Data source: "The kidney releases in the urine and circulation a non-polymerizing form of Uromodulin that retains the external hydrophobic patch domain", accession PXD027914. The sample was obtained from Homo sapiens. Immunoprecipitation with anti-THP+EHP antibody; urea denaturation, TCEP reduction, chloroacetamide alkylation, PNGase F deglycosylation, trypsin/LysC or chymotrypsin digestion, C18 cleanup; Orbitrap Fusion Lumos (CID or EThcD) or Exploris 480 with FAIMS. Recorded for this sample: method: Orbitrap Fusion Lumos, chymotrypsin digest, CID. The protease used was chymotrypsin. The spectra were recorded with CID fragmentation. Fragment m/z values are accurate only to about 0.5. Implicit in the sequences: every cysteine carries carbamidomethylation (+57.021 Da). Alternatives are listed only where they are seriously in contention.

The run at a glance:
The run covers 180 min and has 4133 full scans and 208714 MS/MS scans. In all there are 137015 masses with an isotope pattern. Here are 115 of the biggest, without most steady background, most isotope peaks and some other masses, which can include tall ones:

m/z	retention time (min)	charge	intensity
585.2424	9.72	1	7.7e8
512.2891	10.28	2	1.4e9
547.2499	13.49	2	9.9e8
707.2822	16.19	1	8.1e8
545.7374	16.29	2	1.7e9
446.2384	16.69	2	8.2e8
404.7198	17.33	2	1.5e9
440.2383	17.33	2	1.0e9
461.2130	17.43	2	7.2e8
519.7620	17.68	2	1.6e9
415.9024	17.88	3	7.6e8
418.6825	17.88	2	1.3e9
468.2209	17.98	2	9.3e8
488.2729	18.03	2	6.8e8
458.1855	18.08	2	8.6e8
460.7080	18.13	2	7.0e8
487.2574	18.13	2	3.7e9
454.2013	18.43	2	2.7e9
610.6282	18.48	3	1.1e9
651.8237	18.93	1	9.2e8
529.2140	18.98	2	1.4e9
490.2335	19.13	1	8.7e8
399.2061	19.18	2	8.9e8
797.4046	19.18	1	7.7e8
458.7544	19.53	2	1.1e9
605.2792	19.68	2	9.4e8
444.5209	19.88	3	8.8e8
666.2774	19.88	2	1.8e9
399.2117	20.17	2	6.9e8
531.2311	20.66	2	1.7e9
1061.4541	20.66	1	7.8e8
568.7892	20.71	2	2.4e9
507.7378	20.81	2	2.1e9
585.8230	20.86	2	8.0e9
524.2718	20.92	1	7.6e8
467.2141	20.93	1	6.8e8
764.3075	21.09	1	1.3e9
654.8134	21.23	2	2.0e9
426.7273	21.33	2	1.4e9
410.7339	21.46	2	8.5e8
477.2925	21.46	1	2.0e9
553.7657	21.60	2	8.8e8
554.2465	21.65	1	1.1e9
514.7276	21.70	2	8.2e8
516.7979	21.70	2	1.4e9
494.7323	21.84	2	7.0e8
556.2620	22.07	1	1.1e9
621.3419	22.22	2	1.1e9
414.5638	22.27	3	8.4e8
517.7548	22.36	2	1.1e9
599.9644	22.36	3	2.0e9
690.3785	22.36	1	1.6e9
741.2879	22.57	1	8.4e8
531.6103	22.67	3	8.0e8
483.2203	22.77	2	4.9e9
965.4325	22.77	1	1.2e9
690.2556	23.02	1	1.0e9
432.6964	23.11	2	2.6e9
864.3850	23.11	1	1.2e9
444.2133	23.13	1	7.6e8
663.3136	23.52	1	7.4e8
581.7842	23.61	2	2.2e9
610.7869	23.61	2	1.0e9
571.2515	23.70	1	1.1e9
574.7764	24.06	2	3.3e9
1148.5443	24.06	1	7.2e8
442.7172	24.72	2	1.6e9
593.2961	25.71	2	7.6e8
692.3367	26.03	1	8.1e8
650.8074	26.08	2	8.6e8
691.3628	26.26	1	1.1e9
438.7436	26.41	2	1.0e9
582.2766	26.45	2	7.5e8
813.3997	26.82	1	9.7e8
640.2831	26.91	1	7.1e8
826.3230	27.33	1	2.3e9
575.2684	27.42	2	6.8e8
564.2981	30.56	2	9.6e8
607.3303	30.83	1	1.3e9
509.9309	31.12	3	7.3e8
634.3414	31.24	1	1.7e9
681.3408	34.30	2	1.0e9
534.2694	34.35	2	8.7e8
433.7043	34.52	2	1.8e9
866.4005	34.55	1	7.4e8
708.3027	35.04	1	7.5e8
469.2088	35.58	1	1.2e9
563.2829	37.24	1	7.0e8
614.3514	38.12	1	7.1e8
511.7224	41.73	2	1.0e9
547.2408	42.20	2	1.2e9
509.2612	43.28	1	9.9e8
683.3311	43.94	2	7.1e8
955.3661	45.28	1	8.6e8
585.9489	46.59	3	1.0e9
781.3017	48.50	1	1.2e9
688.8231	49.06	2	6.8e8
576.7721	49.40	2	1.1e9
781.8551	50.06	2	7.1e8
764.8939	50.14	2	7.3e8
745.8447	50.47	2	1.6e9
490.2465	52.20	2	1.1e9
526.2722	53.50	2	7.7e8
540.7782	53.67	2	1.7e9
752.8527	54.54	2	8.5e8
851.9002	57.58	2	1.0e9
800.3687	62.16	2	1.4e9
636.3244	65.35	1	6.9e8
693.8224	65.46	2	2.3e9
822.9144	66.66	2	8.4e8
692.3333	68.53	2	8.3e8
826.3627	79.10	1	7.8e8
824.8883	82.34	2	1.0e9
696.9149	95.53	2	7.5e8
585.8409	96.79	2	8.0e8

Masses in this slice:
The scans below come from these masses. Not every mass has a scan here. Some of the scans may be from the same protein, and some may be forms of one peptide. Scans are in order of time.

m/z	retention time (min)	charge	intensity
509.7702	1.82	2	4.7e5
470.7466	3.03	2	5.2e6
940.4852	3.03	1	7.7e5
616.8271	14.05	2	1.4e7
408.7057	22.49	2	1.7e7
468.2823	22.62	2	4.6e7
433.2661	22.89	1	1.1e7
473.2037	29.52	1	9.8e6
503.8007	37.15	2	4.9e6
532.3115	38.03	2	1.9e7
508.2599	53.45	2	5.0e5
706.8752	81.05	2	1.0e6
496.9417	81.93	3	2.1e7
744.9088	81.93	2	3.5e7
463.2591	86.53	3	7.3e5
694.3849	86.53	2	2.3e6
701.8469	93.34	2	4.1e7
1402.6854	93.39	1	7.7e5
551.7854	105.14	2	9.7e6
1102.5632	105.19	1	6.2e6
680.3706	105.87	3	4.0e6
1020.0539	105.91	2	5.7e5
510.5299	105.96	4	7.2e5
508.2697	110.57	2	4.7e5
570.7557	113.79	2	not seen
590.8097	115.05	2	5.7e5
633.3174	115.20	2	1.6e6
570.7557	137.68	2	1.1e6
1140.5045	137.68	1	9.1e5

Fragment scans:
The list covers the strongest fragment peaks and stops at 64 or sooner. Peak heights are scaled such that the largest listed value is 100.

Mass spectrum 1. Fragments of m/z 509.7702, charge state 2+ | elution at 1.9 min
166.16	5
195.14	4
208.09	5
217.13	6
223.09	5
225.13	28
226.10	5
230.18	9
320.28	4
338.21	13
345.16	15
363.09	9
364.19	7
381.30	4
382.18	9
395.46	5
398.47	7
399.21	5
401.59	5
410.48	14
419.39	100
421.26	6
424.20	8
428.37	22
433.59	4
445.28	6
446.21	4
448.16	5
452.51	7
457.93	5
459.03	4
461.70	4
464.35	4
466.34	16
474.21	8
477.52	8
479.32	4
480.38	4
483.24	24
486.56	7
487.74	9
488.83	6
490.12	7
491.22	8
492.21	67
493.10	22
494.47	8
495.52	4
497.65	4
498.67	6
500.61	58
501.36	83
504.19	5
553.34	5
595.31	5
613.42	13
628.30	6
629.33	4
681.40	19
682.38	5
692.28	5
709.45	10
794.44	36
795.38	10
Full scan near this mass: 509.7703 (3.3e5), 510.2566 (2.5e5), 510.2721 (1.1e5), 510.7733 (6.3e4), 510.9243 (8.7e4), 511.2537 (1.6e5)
ID: SHLKENKY
Confidence: very strong, 99%
Close rivals: none close
Annotated peaks: 225.13 is b2 | 320.28 is b3-18 | 338.21 is b3 | 419.39 is b7^2+ | 424.20 is y3 | 466.34 is b4 | 500.61 is precursor-18^2+ | 553.34 is y4 | 595.31 is b5 | 681.40 is y5 | 682.38 is y5 13C | 692.28 is b6-17 | 709.45 is b6 | 794.44 is y6 | 795.38 is y6 13C

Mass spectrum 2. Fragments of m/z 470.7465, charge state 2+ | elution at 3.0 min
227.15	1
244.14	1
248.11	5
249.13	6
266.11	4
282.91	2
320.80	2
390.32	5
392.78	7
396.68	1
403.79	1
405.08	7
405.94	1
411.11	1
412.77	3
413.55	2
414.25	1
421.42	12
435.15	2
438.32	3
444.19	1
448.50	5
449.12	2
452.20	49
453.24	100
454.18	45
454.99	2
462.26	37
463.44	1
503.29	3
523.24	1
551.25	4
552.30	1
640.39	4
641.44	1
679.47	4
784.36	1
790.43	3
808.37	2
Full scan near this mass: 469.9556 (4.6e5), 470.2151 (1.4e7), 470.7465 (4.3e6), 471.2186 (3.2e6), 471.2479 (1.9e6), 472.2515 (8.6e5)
ID: VGGSHLKEN
Confidence: very strong, 99%
Close rivals: none close
Annotated peaks: 390.32 is y3 | 392.78 is y7^2+ | 421.42 is y8^2+ | 438.32 is b5 | 503.29 is y4 | 551.25 is b6 | 552.30 is b6 13C | 640.39 is y5 | 641.44 is y5 13C | 679.47 is b7 | 790.43 is b8-18 | 808.37 is b8

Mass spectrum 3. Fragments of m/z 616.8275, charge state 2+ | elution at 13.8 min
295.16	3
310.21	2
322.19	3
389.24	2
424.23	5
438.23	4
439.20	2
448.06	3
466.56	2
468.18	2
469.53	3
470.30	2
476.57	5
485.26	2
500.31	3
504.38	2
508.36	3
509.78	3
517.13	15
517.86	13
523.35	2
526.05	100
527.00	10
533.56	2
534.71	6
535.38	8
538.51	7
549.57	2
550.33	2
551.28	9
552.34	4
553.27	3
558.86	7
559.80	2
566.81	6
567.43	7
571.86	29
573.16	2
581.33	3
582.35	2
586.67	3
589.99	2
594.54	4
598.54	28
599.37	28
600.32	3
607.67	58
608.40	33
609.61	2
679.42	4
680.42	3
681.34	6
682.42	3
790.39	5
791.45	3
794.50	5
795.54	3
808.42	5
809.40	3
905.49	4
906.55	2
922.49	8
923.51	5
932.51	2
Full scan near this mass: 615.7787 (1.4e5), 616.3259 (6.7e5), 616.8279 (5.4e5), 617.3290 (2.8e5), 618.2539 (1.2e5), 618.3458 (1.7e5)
ID: VGGSHLKENKY selected as M+1
Confidence: very strong, 99%
Close rivals: none close
Annotated peaks: 310.21 is y2 | 424.23 is y3 | 438.23 is b5 | 526.05 is b10^2+ | 551.28 is b6 | 552.34 is b6 13C | 553.27 is y4 | 607.67 is precursor-18^2+ | 679.42 is b7 | 681.34 is y5 | 682.42 is y5 13C | 790.39 is b8-18 | 794.50 is y6 | 808.42 is b8 | 809.40 is b8 13C | 905.49 is b9-17 | 906.55 is b9-17 13C | 922.49 is b9 | 923.51 is b9 13C

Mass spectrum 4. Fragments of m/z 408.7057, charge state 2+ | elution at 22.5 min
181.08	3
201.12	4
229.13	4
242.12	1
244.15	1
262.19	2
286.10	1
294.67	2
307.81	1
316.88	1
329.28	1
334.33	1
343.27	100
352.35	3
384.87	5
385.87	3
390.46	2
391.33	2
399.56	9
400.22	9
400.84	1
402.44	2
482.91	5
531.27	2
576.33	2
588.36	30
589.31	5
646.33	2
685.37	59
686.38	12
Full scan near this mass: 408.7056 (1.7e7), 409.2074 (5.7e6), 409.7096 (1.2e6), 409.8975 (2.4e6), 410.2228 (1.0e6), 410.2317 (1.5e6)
ID: MPGERGGL
Confidence: weak, 60%
Close rivals: MPGGRDAL [very weak, 30%]
Annotated peaks for the leading candidate: 201.12 is a2 | 229.13 is b2 | 343.27 is y7^2+ or b7^2+ | 399.56 is precursor-18^2+ | 531.27 is y5 | 588.36 is y6 | 589.31 is y6 13C | 685.37 is y7 | 686.38 is y7 13C

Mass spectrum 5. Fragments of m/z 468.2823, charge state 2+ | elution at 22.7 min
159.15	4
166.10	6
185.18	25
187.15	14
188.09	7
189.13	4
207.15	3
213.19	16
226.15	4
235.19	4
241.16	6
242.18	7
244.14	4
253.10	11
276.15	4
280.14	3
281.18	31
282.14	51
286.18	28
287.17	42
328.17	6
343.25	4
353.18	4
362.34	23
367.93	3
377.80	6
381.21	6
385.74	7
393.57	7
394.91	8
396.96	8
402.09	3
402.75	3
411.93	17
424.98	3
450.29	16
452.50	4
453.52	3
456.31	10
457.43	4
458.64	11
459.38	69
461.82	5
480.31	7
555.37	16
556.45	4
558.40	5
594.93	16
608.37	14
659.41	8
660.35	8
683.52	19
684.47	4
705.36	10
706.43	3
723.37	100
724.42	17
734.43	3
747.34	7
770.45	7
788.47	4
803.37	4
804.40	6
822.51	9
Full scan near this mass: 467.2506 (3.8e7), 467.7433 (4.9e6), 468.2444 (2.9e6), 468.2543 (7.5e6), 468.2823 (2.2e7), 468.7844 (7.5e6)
ID: LVDKVKSF
Confidence: very strong, 99%
Close rivals: none close
Annotated peaks: 166.10 is y1 | 185.18 is a2 | 213.19 is b2 | 235.19 is y2-18 | 253.10 is y2 | 328.17 is b3 | 362.34 is y6^2+ | 381.21 is y3 | 411.93 is y7^2+ | 456.31 is b4 | 457.43 is b4 13C | 459.38 is precursor-18^2+ | 480.31 is y4 | 555.37 is b5 | 556.45 is b5 13C | 608.37 is y5 | 683.52 is b6 | 684.47 is b6 13C | 705.36 is y6-18 | 723.37 is y6 | 724.42 is y6 13C | 770.45 is b7 | 804.40 is y7-18 | 822.51 is y7

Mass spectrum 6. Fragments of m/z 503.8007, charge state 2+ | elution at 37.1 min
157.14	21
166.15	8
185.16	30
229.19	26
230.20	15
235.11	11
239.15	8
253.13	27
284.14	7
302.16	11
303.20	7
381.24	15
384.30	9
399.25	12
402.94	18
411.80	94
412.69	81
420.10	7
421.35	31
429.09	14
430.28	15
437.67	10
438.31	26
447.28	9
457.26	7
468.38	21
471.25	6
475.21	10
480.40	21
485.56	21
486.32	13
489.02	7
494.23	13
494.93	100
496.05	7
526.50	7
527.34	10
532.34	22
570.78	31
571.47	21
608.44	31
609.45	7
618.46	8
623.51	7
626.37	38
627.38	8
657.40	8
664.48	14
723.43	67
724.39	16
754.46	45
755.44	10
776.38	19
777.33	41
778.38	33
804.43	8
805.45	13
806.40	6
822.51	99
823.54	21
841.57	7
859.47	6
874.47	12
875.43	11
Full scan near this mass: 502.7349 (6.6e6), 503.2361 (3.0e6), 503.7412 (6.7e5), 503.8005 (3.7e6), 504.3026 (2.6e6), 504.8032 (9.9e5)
Relative to scan 5, the neutral mass is about 71.04 Da heavier. Shared peaks include scan 5's y1, y2, y3, y4, y5, y6, y7 and y7^2+. Shifted by that mass: that scan's b2 to 284.14 (b3 here), b3 to 399.25 (b4 here), b4 to 527.34 (b5 here), b5 to 626.37 (b6 here), b6 to 754.46 (b7 here).
ID: ALVDKVKSF
Confidence: very strong, 99%
Close rivals: none close
Annotated peaks: 157.14 is a2 | 166.15 is y1 | 185.16 is b2 | 235.11 is y2-18 | 253.13 is y2 | 284.14 is b3 | 381.24 is y3 | 399.25 is b4 | 411.80 is y7^2+ | 421.35 is b8^2+ | 468.38 is y8^2+ | 480.40 is y4 | 494.93 is precursor-18^2+ | 527.34 is b5 | 608.44 is y5 | 626.37 is b6 | 627.38 is b6 13C | 723.43 is y6 | 724.39 is y6 13C | 754.46 is b7 | 755.44 is b7 13C | 805.45 is y7-17 | 806.40 is y7-17 13C | 822.51 is y7 | 841.57 is b8

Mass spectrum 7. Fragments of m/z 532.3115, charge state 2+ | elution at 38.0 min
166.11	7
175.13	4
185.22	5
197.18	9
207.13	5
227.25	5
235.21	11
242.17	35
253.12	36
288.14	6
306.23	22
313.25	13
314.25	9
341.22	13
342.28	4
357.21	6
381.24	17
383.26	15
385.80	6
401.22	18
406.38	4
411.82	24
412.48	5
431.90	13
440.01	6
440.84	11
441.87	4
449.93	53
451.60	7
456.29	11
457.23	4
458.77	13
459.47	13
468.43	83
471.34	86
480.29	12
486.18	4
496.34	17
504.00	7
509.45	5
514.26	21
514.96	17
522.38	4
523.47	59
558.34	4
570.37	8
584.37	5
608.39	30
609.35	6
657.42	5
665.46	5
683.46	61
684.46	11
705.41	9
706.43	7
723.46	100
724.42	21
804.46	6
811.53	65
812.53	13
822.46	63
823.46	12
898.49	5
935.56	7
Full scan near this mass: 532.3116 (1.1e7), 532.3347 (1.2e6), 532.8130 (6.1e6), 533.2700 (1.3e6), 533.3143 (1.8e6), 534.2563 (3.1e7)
Compared with scan 6, the neutral mass is about 57.02 Da heavier. Shared peaks include scan 6's y2, y3, y4, y5, y6, y7, y7^2+ and y8^2+. Shifted by that mass: scan 6's b2 to 242.17 (b3 here), b3 to 341.22 (b4 here), b4 to 456.29 (b5 here), b5 to 584.37 (b6 here), b6 to 683.46 (b7 here).
ID: GALVDKVKSF
Confidence: very strong, 99%
Close rivals: none close
Annotated peaks: 166.11 is y1 | 235.21 is y2-18 | 242.17 is b3 | 253.12 is y2 | 313.25 is a4 | 341.22 is b4 | 381.24 is y3 | 411.82 is y7^2+ | 449.93 is b9^2+ | 456.29 is b5 | 457.23 is b5 13C | 459.47 is y8-18^2+ | 468.43 is y8^2+ | 480.29 is y4 | 504.00 is y9^2+ | 523.47 is precursor-18^2+ | 584.37 is b6 | 608.39 is y5 | 609.35 is y5 13C | 665.46 is b7-18 | 683.46 is b7 | 684.46 is b7 13C | 705.41 is y6-18 | 723.46 is y6 | 724.42 is y6 13C | 804.46 is y7-18 | 811.53 is b8 | 812.53 is b8 13C | 822.46 is y7 | 823.46 is y7 13C | 898.49 is b9 | 935.56 is y8

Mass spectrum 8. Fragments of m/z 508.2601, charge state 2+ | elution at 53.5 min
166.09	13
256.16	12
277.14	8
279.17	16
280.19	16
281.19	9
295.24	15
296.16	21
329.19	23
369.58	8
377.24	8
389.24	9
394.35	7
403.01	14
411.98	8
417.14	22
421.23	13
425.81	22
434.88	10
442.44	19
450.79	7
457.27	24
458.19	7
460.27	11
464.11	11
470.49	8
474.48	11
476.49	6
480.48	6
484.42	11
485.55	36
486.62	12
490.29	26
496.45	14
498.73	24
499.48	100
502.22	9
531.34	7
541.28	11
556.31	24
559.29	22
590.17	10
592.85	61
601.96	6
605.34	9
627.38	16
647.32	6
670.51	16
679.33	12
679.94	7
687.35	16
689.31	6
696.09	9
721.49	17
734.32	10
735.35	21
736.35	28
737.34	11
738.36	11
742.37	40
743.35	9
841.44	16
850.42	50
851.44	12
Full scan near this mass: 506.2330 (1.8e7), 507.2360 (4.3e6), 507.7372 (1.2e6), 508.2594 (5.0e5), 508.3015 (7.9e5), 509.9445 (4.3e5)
ID: SSVDAVKYF
Confidence: very strong, 99%
Close rivals: none close
Annotated peaks: 166.09 is y1 | 256.16 is b3-18 | 329.19 is y2 | 389.24 is b4 | 421.23 is y7^2+ | 457.27 is y3 | 458.19 is y3 13C | 460.27 is b5 | 499.48 is precursor-18^2+ | 531.34 is a6 | 541.28 is b6-18 | 556.31 is y4 | 559.29 is b6 | 627.38 is y5 | 687.35 is b7 | 742.37 is y6 | 743.35 is y6 13C | 841.44 is y7 | 850.42 is b8 | 851.44 is b8 13C

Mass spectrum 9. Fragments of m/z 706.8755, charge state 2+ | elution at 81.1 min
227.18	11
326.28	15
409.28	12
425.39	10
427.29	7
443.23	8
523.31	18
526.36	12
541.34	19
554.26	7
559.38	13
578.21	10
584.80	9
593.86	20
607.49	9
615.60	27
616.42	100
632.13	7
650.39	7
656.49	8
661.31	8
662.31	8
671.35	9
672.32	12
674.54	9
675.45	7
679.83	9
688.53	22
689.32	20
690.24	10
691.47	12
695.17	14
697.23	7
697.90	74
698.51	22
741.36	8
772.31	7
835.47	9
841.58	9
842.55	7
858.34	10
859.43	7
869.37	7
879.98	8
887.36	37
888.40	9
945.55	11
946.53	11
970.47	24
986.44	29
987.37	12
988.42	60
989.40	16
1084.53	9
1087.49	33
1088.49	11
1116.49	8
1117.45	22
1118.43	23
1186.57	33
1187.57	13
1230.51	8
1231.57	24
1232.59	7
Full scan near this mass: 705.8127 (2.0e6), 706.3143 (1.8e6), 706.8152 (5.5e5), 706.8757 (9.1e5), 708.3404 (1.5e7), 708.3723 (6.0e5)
ID: LIVVTDGHPLEGY
Confidence: very strong, 99%
Close rivals: none close
Annotated peaks: 227.18 is b2 | 326.28 is b3 | 425.39 is b4 | 523.31 is b10^2+ | 526.36 is b5 | 578.21 is y5 | 593.86 is y11^2+ | 616.42 is b12^2+ | 650.39 is y12^2+ | 697.23 is y6-18 | 697.90 is precursor-18^2+ | 772.31 is y7 | 835.47 is b8 | 869.37 is y8-18 | 887.36 is y8 | 888.40 is y8 13C | 988.42 is y9 | 989.40 is y9 13C | 1087.49 is y10 | 1088.49 is y10 13C | 1186.57 is y11 | 1187.57 is y11 13C | 1231.57 is b12 | 1232.59 is b12 13C

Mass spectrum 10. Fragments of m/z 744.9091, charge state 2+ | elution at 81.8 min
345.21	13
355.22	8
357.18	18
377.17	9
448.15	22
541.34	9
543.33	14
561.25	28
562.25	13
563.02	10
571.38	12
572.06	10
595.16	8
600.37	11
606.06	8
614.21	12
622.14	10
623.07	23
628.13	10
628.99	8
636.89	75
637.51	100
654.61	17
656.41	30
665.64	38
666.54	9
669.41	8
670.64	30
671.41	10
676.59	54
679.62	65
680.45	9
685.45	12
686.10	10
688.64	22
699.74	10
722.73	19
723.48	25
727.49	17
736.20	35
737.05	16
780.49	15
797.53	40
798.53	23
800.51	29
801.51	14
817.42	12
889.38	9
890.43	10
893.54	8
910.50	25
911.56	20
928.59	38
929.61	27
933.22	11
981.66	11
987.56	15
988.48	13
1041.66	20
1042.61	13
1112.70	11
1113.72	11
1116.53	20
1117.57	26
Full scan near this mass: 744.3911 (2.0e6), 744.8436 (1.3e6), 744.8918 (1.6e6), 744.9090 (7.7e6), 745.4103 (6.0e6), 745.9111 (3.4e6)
ID: TDCAIKKGLEQLL
Confidence: very strong, 99%
Close rivals: none close
Annotated peaks: 355.22 is y3-18 | 377.17 is b3 | 448.15 is b4 | 561.25 is b5 | 562.25 is b5 13C | 636.89 is y11^2+ | 679.62 is b12^2+ | 736.20 is precursor-18^2+ | 800.51 is y7 | 801.51 is y7 13C | 817.42 is b7 | 928.59 is y8 | 929.61 is y8 13C | 987.56 is b9 | 1041.66 is y9 | 1042.61 is y9 13C | 1112.70 is y10 | 1116.53 is b10

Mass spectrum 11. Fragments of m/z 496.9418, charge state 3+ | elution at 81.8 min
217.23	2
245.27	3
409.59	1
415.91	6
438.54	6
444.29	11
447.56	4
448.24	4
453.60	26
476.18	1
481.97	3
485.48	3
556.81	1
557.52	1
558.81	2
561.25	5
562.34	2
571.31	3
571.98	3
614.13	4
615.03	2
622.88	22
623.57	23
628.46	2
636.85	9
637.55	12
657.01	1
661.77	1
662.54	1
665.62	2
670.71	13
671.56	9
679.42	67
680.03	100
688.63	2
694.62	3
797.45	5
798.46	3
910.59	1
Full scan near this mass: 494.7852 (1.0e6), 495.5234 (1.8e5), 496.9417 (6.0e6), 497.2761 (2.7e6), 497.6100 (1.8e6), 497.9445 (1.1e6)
The same neutral mass as scan 10, at another charge and at about the same time. The peaks in common include that scan's b4, b5, b12^2+ and y11^2+.
ID: TDCAIKKGLEQLL
Confidence: very strong, 99%
Close rivals: none close
Annotated peaks: 217.23 is b2 | 245.27 is y2 | 448.24 is b4 | 453.60 is b12^3+ | 558.81 is b10^2+ | 561.25 is b5 | 562.34 is b5 13C | 622.88 is b11^2+ | 636.85 is y11^2+ | 679.42 is b12^2+ | 694.62 is y12^2+

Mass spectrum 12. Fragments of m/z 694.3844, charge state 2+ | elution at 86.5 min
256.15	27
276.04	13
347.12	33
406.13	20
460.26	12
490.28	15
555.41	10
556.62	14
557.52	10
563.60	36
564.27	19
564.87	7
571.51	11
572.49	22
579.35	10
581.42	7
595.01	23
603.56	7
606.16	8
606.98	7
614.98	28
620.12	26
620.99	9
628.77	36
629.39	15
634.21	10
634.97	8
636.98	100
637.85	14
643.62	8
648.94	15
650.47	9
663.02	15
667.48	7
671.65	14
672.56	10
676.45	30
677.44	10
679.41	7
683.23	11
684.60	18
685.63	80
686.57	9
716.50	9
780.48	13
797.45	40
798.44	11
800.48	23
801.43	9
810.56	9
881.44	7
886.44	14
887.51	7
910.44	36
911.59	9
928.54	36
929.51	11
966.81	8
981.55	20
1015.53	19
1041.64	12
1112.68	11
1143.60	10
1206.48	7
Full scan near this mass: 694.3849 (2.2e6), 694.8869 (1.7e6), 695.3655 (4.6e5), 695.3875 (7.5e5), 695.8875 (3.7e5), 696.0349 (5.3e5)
Relative to scan 11, this peptide measures about 101.05 Da lighter. Shared peaks include that scan's y11^2+. Moved by the same mass, divided by the ion's charge: scan 11's b4 to 347.12 (b3 here), b5 to 460.26 (b4 here), b12^2+ to 628.77 (b11^2+ here).
ID: DCAIKKGLEQLL
Confidence: very strong, 99%
Close rivals: none close
Annotated peaks: 276.04 is b2 | 347.12 is b3 | 460.26 is b4 | 628.77 is b11^2+ | 636.98 is y11^2+ | 685.63 is precursor-18^2+ | 716.50 is b6 | 800.48 is y7 | 801.43 is y7 13C | 886.44 is b8 | 887.51 is b8 13C | 928.54 is y8 | 929.51 is y8 13C | 1015.53 is b9 | 1041.64 is y9 | 1112.68 is y10 | 1143.60 is b10

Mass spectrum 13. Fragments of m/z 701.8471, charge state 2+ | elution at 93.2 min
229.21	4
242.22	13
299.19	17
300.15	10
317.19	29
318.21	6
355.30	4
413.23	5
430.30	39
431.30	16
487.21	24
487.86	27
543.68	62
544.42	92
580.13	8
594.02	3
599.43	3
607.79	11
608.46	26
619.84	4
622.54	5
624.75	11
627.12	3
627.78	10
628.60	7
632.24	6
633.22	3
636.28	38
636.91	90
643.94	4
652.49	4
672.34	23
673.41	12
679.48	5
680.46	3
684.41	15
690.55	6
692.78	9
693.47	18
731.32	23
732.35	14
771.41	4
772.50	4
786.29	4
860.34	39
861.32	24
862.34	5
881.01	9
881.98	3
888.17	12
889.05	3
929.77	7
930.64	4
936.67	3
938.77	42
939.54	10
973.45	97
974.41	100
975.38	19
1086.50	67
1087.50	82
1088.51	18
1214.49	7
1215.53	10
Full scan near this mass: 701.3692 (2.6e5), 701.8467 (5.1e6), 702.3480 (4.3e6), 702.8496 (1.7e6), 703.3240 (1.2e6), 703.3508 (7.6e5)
ID: HYSDEVEIIQGL
Confidence: very strong, 99%
Close rivals: none close
Annotated peaks: 299.19 is y3-18 | 317.19 is y3 | 413.23 is y4-17 | 430.30 is y4 | 431.30 is y4 13C | 487.21 is b8^2+ | 543.68 is b9^2+ | 607.79 is b10^2+ | 632.24 is b5 | 633.22 is b5 13C | 636.28 is b11^2+ | 672.34 is y6 | 673.41 is y6 13C | 692.78 is precursor-18^2+ | 731.32 is b6 | 771.41 is y7 | 860.34 is b7 | 861.32 is b7 13C | 973.45 is b8 | 1086.50 is b9 | 1214.49 is b10

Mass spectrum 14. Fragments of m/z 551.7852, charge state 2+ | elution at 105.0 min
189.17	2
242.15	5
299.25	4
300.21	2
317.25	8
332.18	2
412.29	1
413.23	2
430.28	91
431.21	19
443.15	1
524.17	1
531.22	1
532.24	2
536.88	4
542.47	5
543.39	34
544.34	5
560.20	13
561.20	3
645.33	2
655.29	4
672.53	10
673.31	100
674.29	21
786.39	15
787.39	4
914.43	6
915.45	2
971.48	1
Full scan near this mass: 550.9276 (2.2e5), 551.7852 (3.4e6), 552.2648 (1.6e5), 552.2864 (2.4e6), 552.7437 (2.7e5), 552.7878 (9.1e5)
Against scan 13, this peptide measures about 300.12 Da lighter. Shared peaks include scan 13's y3, y4 and y6. Moved by the same mass: scan 13's b5 to 332.18 (b3 here), b6 to 431.21 (b4 here), b7 to 560.20 (b5 here), b8 to 673.31 (b6 here), b9 to 786.39 (b7 here).
ID: SDEVEIIQGL
Confidence: very strong, 99%
Close rivals: none close
Annotated peaks: 189.17 is y2 | 299.25 is y3-18 | 317.25 is y3 | 332.18 is b3 | 412.29 is y4-18 | 430.28 is y4 | 431.21 is b4 | 543.39 is y5 | 544.34 is y5 13C | 560.20 is b5 | 561.20 is b5 13C | 655.29 is b6-18 | 672.53 is y6 | 673.31 is b6 | 674.29 is b6 13C | 786.39 is b7 | 787.39 is b7 13C | 914.43 is b8 | 915.45 is b8 13C | 971.48 is b9

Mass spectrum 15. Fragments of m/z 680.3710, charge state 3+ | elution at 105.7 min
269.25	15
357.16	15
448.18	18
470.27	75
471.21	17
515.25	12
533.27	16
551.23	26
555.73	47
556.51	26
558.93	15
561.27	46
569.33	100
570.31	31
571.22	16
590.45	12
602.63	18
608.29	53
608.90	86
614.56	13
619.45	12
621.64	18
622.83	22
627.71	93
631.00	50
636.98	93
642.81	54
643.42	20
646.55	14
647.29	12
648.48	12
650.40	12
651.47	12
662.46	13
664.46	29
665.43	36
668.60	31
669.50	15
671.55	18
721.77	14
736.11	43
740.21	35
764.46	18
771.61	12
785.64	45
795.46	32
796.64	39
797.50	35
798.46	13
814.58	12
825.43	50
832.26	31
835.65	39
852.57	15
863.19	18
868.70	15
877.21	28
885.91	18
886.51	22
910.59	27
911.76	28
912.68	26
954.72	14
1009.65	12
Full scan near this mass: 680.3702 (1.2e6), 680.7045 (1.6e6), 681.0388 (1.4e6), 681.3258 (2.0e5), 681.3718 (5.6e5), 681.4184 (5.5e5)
Against scan 10, the neutral mass is about 550.29 Da heavier. Recurring here: that scan's b4 and b5. Shifted by that mass, divided by the ion's charge: scan 10's b12^2+ to 954.72 (b18^2+ here).
ID: TDCAIKKGLEQLLVGGSHL
Confidence: very strong, 99%
Close rivals: none close
Annotated peaks: 269.25 is y2 | 448.18 is b4 | 470.27 is y5 | 471.21 is y5 13C | 551.23 is y6-18 | 558.93 is b10^2+ | 561.27 is b5 | 569.33 is y6 | 570.31 is y6 13C | 622.83 is b11^2+ | 636.98 is b18^3+ | 664.46 is y7-18 | 736.11 is b13^2+ | 740.21 is y14^2+ | 785.64 is b14^2+ | 795.46 is y8 | 796.64 is y15^2+ | 832.26 is y16^2+ | 877.21 is b17-18^2+ | 885.91 is b17^2+ | 954.72 is b18^2+

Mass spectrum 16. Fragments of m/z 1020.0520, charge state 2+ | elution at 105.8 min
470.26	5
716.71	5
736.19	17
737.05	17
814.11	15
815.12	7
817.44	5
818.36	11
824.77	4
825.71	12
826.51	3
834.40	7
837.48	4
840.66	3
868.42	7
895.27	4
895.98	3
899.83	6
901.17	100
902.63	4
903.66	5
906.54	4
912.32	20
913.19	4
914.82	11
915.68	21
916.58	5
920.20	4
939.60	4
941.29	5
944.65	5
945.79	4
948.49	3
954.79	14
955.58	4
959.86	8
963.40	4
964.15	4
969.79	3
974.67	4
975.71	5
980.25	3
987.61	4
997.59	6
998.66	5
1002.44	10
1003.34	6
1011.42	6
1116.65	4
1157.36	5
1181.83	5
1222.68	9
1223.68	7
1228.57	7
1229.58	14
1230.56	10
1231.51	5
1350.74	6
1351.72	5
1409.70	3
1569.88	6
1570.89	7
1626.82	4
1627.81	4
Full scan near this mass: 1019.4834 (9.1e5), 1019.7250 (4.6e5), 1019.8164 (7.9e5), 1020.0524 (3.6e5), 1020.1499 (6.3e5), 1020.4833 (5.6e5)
Same neutral mass as scan 15, at another charge and at about the same time. Shared peaks include that scan's b13^2+, b18^2+ and y5.
ID: TDCAIKKGLEQLLVGGSHL
Confidence: very strong, 99%
Close rivals: none close
Annotated peaks: 470.26 is y5 | 736.19 is b13^2+ | 814.11 is b15^2+ | 817.44 is b7 | 906.54 is y9-17 | 912.32 is y17^2+ | 954.79 is b18^2+ | 987.61 is b9 | 1116.65 is b10 | 1222.68 is y12 | 1223.68 is y12 13C | 1350.74 is y13 | 1351.72 is y13 13C | 1569.88 is b14 | 1626.82 is b15 | 1627.81 is b15 13C

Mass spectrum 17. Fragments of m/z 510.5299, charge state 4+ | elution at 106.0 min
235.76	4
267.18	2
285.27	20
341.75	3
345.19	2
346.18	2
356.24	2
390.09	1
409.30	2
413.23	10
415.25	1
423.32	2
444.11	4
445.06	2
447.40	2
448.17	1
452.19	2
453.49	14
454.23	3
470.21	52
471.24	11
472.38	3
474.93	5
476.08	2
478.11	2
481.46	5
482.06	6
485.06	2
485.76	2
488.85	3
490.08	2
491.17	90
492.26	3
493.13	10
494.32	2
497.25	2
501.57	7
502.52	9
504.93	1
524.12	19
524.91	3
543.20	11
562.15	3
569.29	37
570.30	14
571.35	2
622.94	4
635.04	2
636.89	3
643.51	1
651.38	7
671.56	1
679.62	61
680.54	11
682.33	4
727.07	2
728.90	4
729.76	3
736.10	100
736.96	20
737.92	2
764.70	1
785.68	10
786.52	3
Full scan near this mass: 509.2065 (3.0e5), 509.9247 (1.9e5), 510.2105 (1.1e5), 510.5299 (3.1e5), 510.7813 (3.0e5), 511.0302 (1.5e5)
The same neutral mass as scan 15, in a different charge state and at about the same time. The peaks in common include that scan's b11^2+, b13^2+, b14^2+, y5 and y6.
ID: TDCAIKKGLEQLLVGGSHL
Confidence: very strong, 99%
Close rivals: none close
Annotated peaks: 285.27 is y6^2+ | 345.19 is b6^2+ | 413.23 is y4 | 453.49 is b12^3+ or y9-18^2+ | 470.21 is y5 | 471.24 is y5 13C | 491.17 is b13^3+ | 524.12 is b14^3+ | 543.20 is b5-18 or b15^3+ | 569.29 is y6 | 570.30 is y6 13C | 622.94 is b11^2+ | 679.62 is b12^2+ | 682.33 is y7 | 736.10 is b13^2+ | 785.68 is b14^2+

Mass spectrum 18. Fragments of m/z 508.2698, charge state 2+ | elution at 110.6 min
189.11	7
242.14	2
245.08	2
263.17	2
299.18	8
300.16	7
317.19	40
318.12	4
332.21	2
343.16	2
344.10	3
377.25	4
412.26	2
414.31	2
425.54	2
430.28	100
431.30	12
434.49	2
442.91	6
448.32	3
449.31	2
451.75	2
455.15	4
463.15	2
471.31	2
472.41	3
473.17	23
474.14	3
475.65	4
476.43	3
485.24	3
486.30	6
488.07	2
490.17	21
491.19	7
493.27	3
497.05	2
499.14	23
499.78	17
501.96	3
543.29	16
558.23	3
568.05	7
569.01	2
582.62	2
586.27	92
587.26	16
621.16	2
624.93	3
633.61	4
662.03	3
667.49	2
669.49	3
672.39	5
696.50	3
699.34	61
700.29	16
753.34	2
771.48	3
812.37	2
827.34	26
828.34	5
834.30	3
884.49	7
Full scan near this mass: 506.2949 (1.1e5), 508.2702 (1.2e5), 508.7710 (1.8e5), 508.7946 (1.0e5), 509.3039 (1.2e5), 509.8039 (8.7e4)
Relative to scan 14, the neutral mass is about 87.03 Da lighter. The peaks in common include scan 14's y2, y3, y4, y5 and y6. Moved by the same mass: that scan's b3 to 245.08 (b2 here), b4 to 344.10 (b3 here), b5 to 473.17 (b4 here), b6 to 586.27 (b5 here), b7 to 699.34 (b6 here).
ID: DEVEIIQGL
Confidence: very strong, 99%
Close rivals: none close
Annotated peaks: 189.11 is y2 | 245.08 is b2 | 299.18 is y3-18 | 317.19 is y3 | 344.10 is b3 | 412.26 is y4-18 | 430.28 is y4 | 431.30 is y4 13C | 455.15 is b4-18 | 473.17 is b4 | 474.14 is b4 13C | 499.14 is precursor-18^2+ | 543.29 is y5 | 558.23 is a5 | 586.27 is b5 | 587.26 is b5 13C | 672.39 is y6 | 699.34 is b6 | 700.29 is b6 13C | 771.48 is y7 | 827.34 is b7 | 828.34 is b7 13C | 884.49 is b8

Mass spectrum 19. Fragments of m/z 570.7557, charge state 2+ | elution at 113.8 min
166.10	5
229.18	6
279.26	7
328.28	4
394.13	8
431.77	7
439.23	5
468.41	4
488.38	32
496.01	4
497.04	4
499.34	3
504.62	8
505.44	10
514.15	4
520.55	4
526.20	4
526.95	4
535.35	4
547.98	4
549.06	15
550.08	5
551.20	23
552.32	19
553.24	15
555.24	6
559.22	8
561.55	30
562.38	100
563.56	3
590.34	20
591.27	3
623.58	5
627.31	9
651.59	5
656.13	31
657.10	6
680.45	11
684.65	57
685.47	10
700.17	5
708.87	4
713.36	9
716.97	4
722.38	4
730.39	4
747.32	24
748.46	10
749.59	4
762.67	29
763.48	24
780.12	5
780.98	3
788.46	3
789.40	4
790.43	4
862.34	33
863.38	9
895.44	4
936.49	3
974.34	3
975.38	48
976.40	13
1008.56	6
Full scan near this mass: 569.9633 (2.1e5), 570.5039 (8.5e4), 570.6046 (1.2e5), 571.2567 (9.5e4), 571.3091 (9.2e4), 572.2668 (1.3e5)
ID: FQDCPVDLF
Confidence: very strong, 99%
Close rivals: none close
Annotated peaks: 166.10 is y1 | 279.26 is y2 | 394.13 is y3 | 551.20 is b4 | 561.55 is precursor-18^2+ | 590.34 is y5 | 591.27 is y5 13C | 730.39 is b6-17 | 747.32 is b6 | 748.46 is b6 13C | 862.34 is b7 | 863.38 is b7 13C | 975.38 is b8

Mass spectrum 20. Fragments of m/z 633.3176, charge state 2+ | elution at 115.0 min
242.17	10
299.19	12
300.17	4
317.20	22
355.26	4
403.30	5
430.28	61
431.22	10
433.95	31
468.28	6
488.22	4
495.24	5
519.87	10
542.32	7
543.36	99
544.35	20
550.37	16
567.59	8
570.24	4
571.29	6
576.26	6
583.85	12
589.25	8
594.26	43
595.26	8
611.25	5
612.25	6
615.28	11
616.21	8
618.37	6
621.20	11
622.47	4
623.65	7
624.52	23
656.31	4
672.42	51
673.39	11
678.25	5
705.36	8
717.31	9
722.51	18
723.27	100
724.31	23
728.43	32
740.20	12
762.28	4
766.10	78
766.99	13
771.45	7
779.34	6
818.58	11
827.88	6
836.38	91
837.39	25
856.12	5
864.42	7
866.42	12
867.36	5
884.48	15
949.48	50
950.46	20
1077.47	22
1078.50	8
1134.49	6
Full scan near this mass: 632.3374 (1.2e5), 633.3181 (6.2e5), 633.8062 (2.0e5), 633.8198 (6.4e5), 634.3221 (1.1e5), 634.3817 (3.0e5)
Compared with scan 13, this peptide measures about 137.06 Da lighter. Recurring here: that scan's y3, y4, y6 and y7. Shifted by that mass: scan 13's b5 to 495.24 (b4 here), b6 to 594.26 (b5 here), b7 to 723.27 (b6 here), b8 to 836.38 (b7 here), b9 to 949.48 (b8 here).
ID: YSDEVEIIQGL
Confidence: very strong, 99%
Close rivals: none close
Annotated peaks: 299.19 is y3-18 | 317.20 is y3 | 430.28 is y4 | 431.22 is y4 13C | 495.24 is b4 | 543.36 is y5 | 544.35 is y5 13C | 576.26 is b5-18 | 594.26 is b5 | 595.26 is b5 13C | 624.52 is precursor-18^2+ | 672.42 is y6 | 673.39 is y6 13C | 705.36 is b6-18 | 723.27 is b6 | 724.31 is b6 13C | 771.45 is y7 | 836.38 is b7 | 837.39 is b7 13C | 949.48 is b8 | 950.46 is b8 13C | 1077.47 is b9 | 1078.50 is b9 13C | 1134.49 is b10

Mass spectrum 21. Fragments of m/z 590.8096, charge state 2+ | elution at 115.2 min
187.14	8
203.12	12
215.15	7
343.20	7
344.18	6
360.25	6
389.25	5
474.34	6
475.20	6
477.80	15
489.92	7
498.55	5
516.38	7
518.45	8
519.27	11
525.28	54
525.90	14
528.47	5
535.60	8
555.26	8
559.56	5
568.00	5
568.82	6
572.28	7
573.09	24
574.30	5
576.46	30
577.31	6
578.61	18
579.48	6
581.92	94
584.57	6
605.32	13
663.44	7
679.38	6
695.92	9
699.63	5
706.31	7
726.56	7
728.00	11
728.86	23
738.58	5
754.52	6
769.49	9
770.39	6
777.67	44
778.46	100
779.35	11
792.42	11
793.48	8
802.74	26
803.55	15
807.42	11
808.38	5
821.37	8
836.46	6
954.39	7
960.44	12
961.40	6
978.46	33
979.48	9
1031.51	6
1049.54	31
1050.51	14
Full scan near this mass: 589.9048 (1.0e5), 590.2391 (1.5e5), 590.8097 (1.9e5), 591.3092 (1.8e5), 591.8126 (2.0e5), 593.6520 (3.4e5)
ID: FVLDTSESVAL
Confidence: very strong, 99%
Close rivals: none close
Annotated peaks: 203.12 is y2 | 360.25 is b3 | 389.25 is y4 | 475.20 is b4 | 576.46 is b5 | 577.31 is b5 13C | 581.92 is precursor-18^2+ | 605.32 is y6 | 663.44 is b6 | 706.31 is y7 | 792.42 is b7 | 821.37 is y8 | 960.44 is b9-18 | 961.40 is b9-18 13C | 978.46 is b9 | 979.48 is b9 13C | 1031.51 is b10-18 | 1049.54 is b10 | 1050.51 is b10 13C

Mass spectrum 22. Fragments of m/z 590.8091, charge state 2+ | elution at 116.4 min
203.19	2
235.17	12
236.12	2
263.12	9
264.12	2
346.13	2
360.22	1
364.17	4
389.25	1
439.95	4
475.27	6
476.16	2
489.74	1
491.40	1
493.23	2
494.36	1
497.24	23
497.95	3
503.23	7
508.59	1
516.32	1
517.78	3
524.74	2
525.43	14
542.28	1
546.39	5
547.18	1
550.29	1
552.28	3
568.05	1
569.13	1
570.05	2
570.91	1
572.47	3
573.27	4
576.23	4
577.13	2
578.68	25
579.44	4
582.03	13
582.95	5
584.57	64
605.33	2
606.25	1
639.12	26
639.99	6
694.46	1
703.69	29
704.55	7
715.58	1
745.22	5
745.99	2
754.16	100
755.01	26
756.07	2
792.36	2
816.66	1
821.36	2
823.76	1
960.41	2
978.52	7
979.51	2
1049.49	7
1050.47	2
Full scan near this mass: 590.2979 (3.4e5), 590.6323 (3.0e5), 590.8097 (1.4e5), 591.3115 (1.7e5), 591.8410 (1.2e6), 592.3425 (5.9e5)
The same precursor as scan 21. Recurring here: scan 21's b4, b5, b9, b10, y2, y6 and y8.
ID: FVLDTSESVAL
Confidence: strong, 90%
Close rivals: none close
Annotated peaks: 203.19 is y2 | 475.27 is b4 | 476.16 is b4 13C | 576.23 is b5 | 577.13 is b5 13C | 582.03 is precursor-18^2+ | 605.33 is y6 | 821.36 is y8 | 960.41 is b9-18 | 978.52 is b9 | 979.51 is b9 13C | 1049.49 is b10 | 1050.47 is b10 13C

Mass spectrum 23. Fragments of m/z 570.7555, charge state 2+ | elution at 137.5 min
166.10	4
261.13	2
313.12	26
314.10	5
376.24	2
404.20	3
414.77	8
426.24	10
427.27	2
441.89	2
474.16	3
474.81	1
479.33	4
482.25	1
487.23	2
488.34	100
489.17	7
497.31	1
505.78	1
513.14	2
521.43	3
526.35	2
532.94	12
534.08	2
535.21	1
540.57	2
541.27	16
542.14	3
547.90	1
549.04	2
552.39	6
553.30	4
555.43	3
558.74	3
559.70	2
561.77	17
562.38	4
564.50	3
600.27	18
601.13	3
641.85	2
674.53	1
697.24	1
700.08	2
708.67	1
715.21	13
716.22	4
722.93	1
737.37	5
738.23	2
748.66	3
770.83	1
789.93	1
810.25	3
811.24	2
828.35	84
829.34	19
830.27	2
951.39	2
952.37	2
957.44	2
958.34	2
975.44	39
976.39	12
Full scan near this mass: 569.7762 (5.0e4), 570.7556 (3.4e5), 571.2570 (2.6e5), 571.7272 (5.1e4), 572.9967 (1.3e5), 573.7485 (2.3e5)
ID: QDCPVDLFF
Confidence: strong, 95%
Close rivals: none close
Annotated peaks: 166.10 is y1 | 313.12 is y2 | 404.20 is b3 | 426.24 is y3 | 427.27 is y3 13C | 541.27 is y4 | 542.14 is y4 13C | 561.77 is precursor-18^2+ | 600.27 is b5 | 601.13 is b5 13C | 715.21 is b6 | 716.22 is b6 13C | 737.37 is y6 | 738.23 is y6 13C | 810.25 is b7-18 | 828.35 is b7 | 829.34 is b7 13C | 975.44 is b8 | 976.39 is b8 13C

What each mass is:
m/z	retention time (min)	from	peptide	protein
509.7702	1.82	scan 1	SHLKENKY	COL6A1
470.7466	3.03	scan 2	VGGSHLKEN	COL6A1
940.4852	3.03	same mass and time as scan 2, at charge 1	VGGSHLKEN	COL6A1
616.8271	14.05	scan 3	VGGSHLKENKY selected as M+1	COL6A1
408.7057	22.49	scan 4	MPGERGGL (uncertain)	-
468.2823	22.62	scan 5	LVDKVKSF	COL6A1
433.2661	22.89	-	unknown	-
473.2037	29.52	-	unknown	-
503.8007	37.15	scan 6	ALVDKVKSF	COL6A1
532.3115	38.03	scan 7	GALVDKVKSF	COL6A1
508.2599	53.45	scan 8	SSVDAVKYF	COL6A1
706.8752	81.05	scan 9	LIVVTDGHPLEGY	COL6A1
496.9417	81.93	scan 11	TDCAIKKGLEQLL	COL6A1
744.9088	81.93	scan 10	TDCAIKKGLEQLL	COL6A1
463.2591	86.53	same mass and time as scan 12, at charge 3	DCAIKKGLEQLL	COL6A1
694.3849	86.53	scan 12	DCAIKKGLEQLL	COL6A1
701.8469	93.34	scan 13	HYSDEVEIIQGL	COL6A1
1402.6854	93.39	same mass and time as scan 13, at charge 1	HYSDEVEIIQGL	COL6A1
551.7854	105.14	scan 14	SDEVEIIQGL	COL6A1
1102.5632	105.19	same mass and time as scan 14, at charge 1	SDEVEIIQGL	COL6A1
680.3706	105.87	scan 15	TDCAIKKGLEQLLVGGSHL	COL6A1
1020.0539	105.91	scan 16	TDCAIKKGLEQLLVGGSHL	COL6A1
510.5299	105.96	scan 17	TDCAIKKGLEQLLVGGSHL	COL6A1
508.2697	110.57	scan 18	DEVEIIQGL	COL6A1
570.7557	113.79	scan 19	FQDCPVDLF	COL6A1
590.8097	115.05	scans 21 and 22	FVLDTSESVAL	COL6A1
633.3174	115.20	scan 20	YSDEVEIIQGL	COL6A1
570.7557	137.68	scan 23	QDCPVDLFF	COL6A1
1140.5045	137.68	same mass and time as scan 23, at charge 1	QDCPVDLFF	COL6A1

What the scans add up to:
- Scans 1, 2, 3, 5, 6, 7, 8, 9, 10, 11, 12, 13, 14, 15, 16, 17, 18, 19, 20, 21, 22 and 23: 18 peptides of Collagen alpha-1(VI) chain (COL6A1, P12109). These scans cover residues 31-50, 56-65, 92-103, 115-123 and 129-165 of its 1028 residues.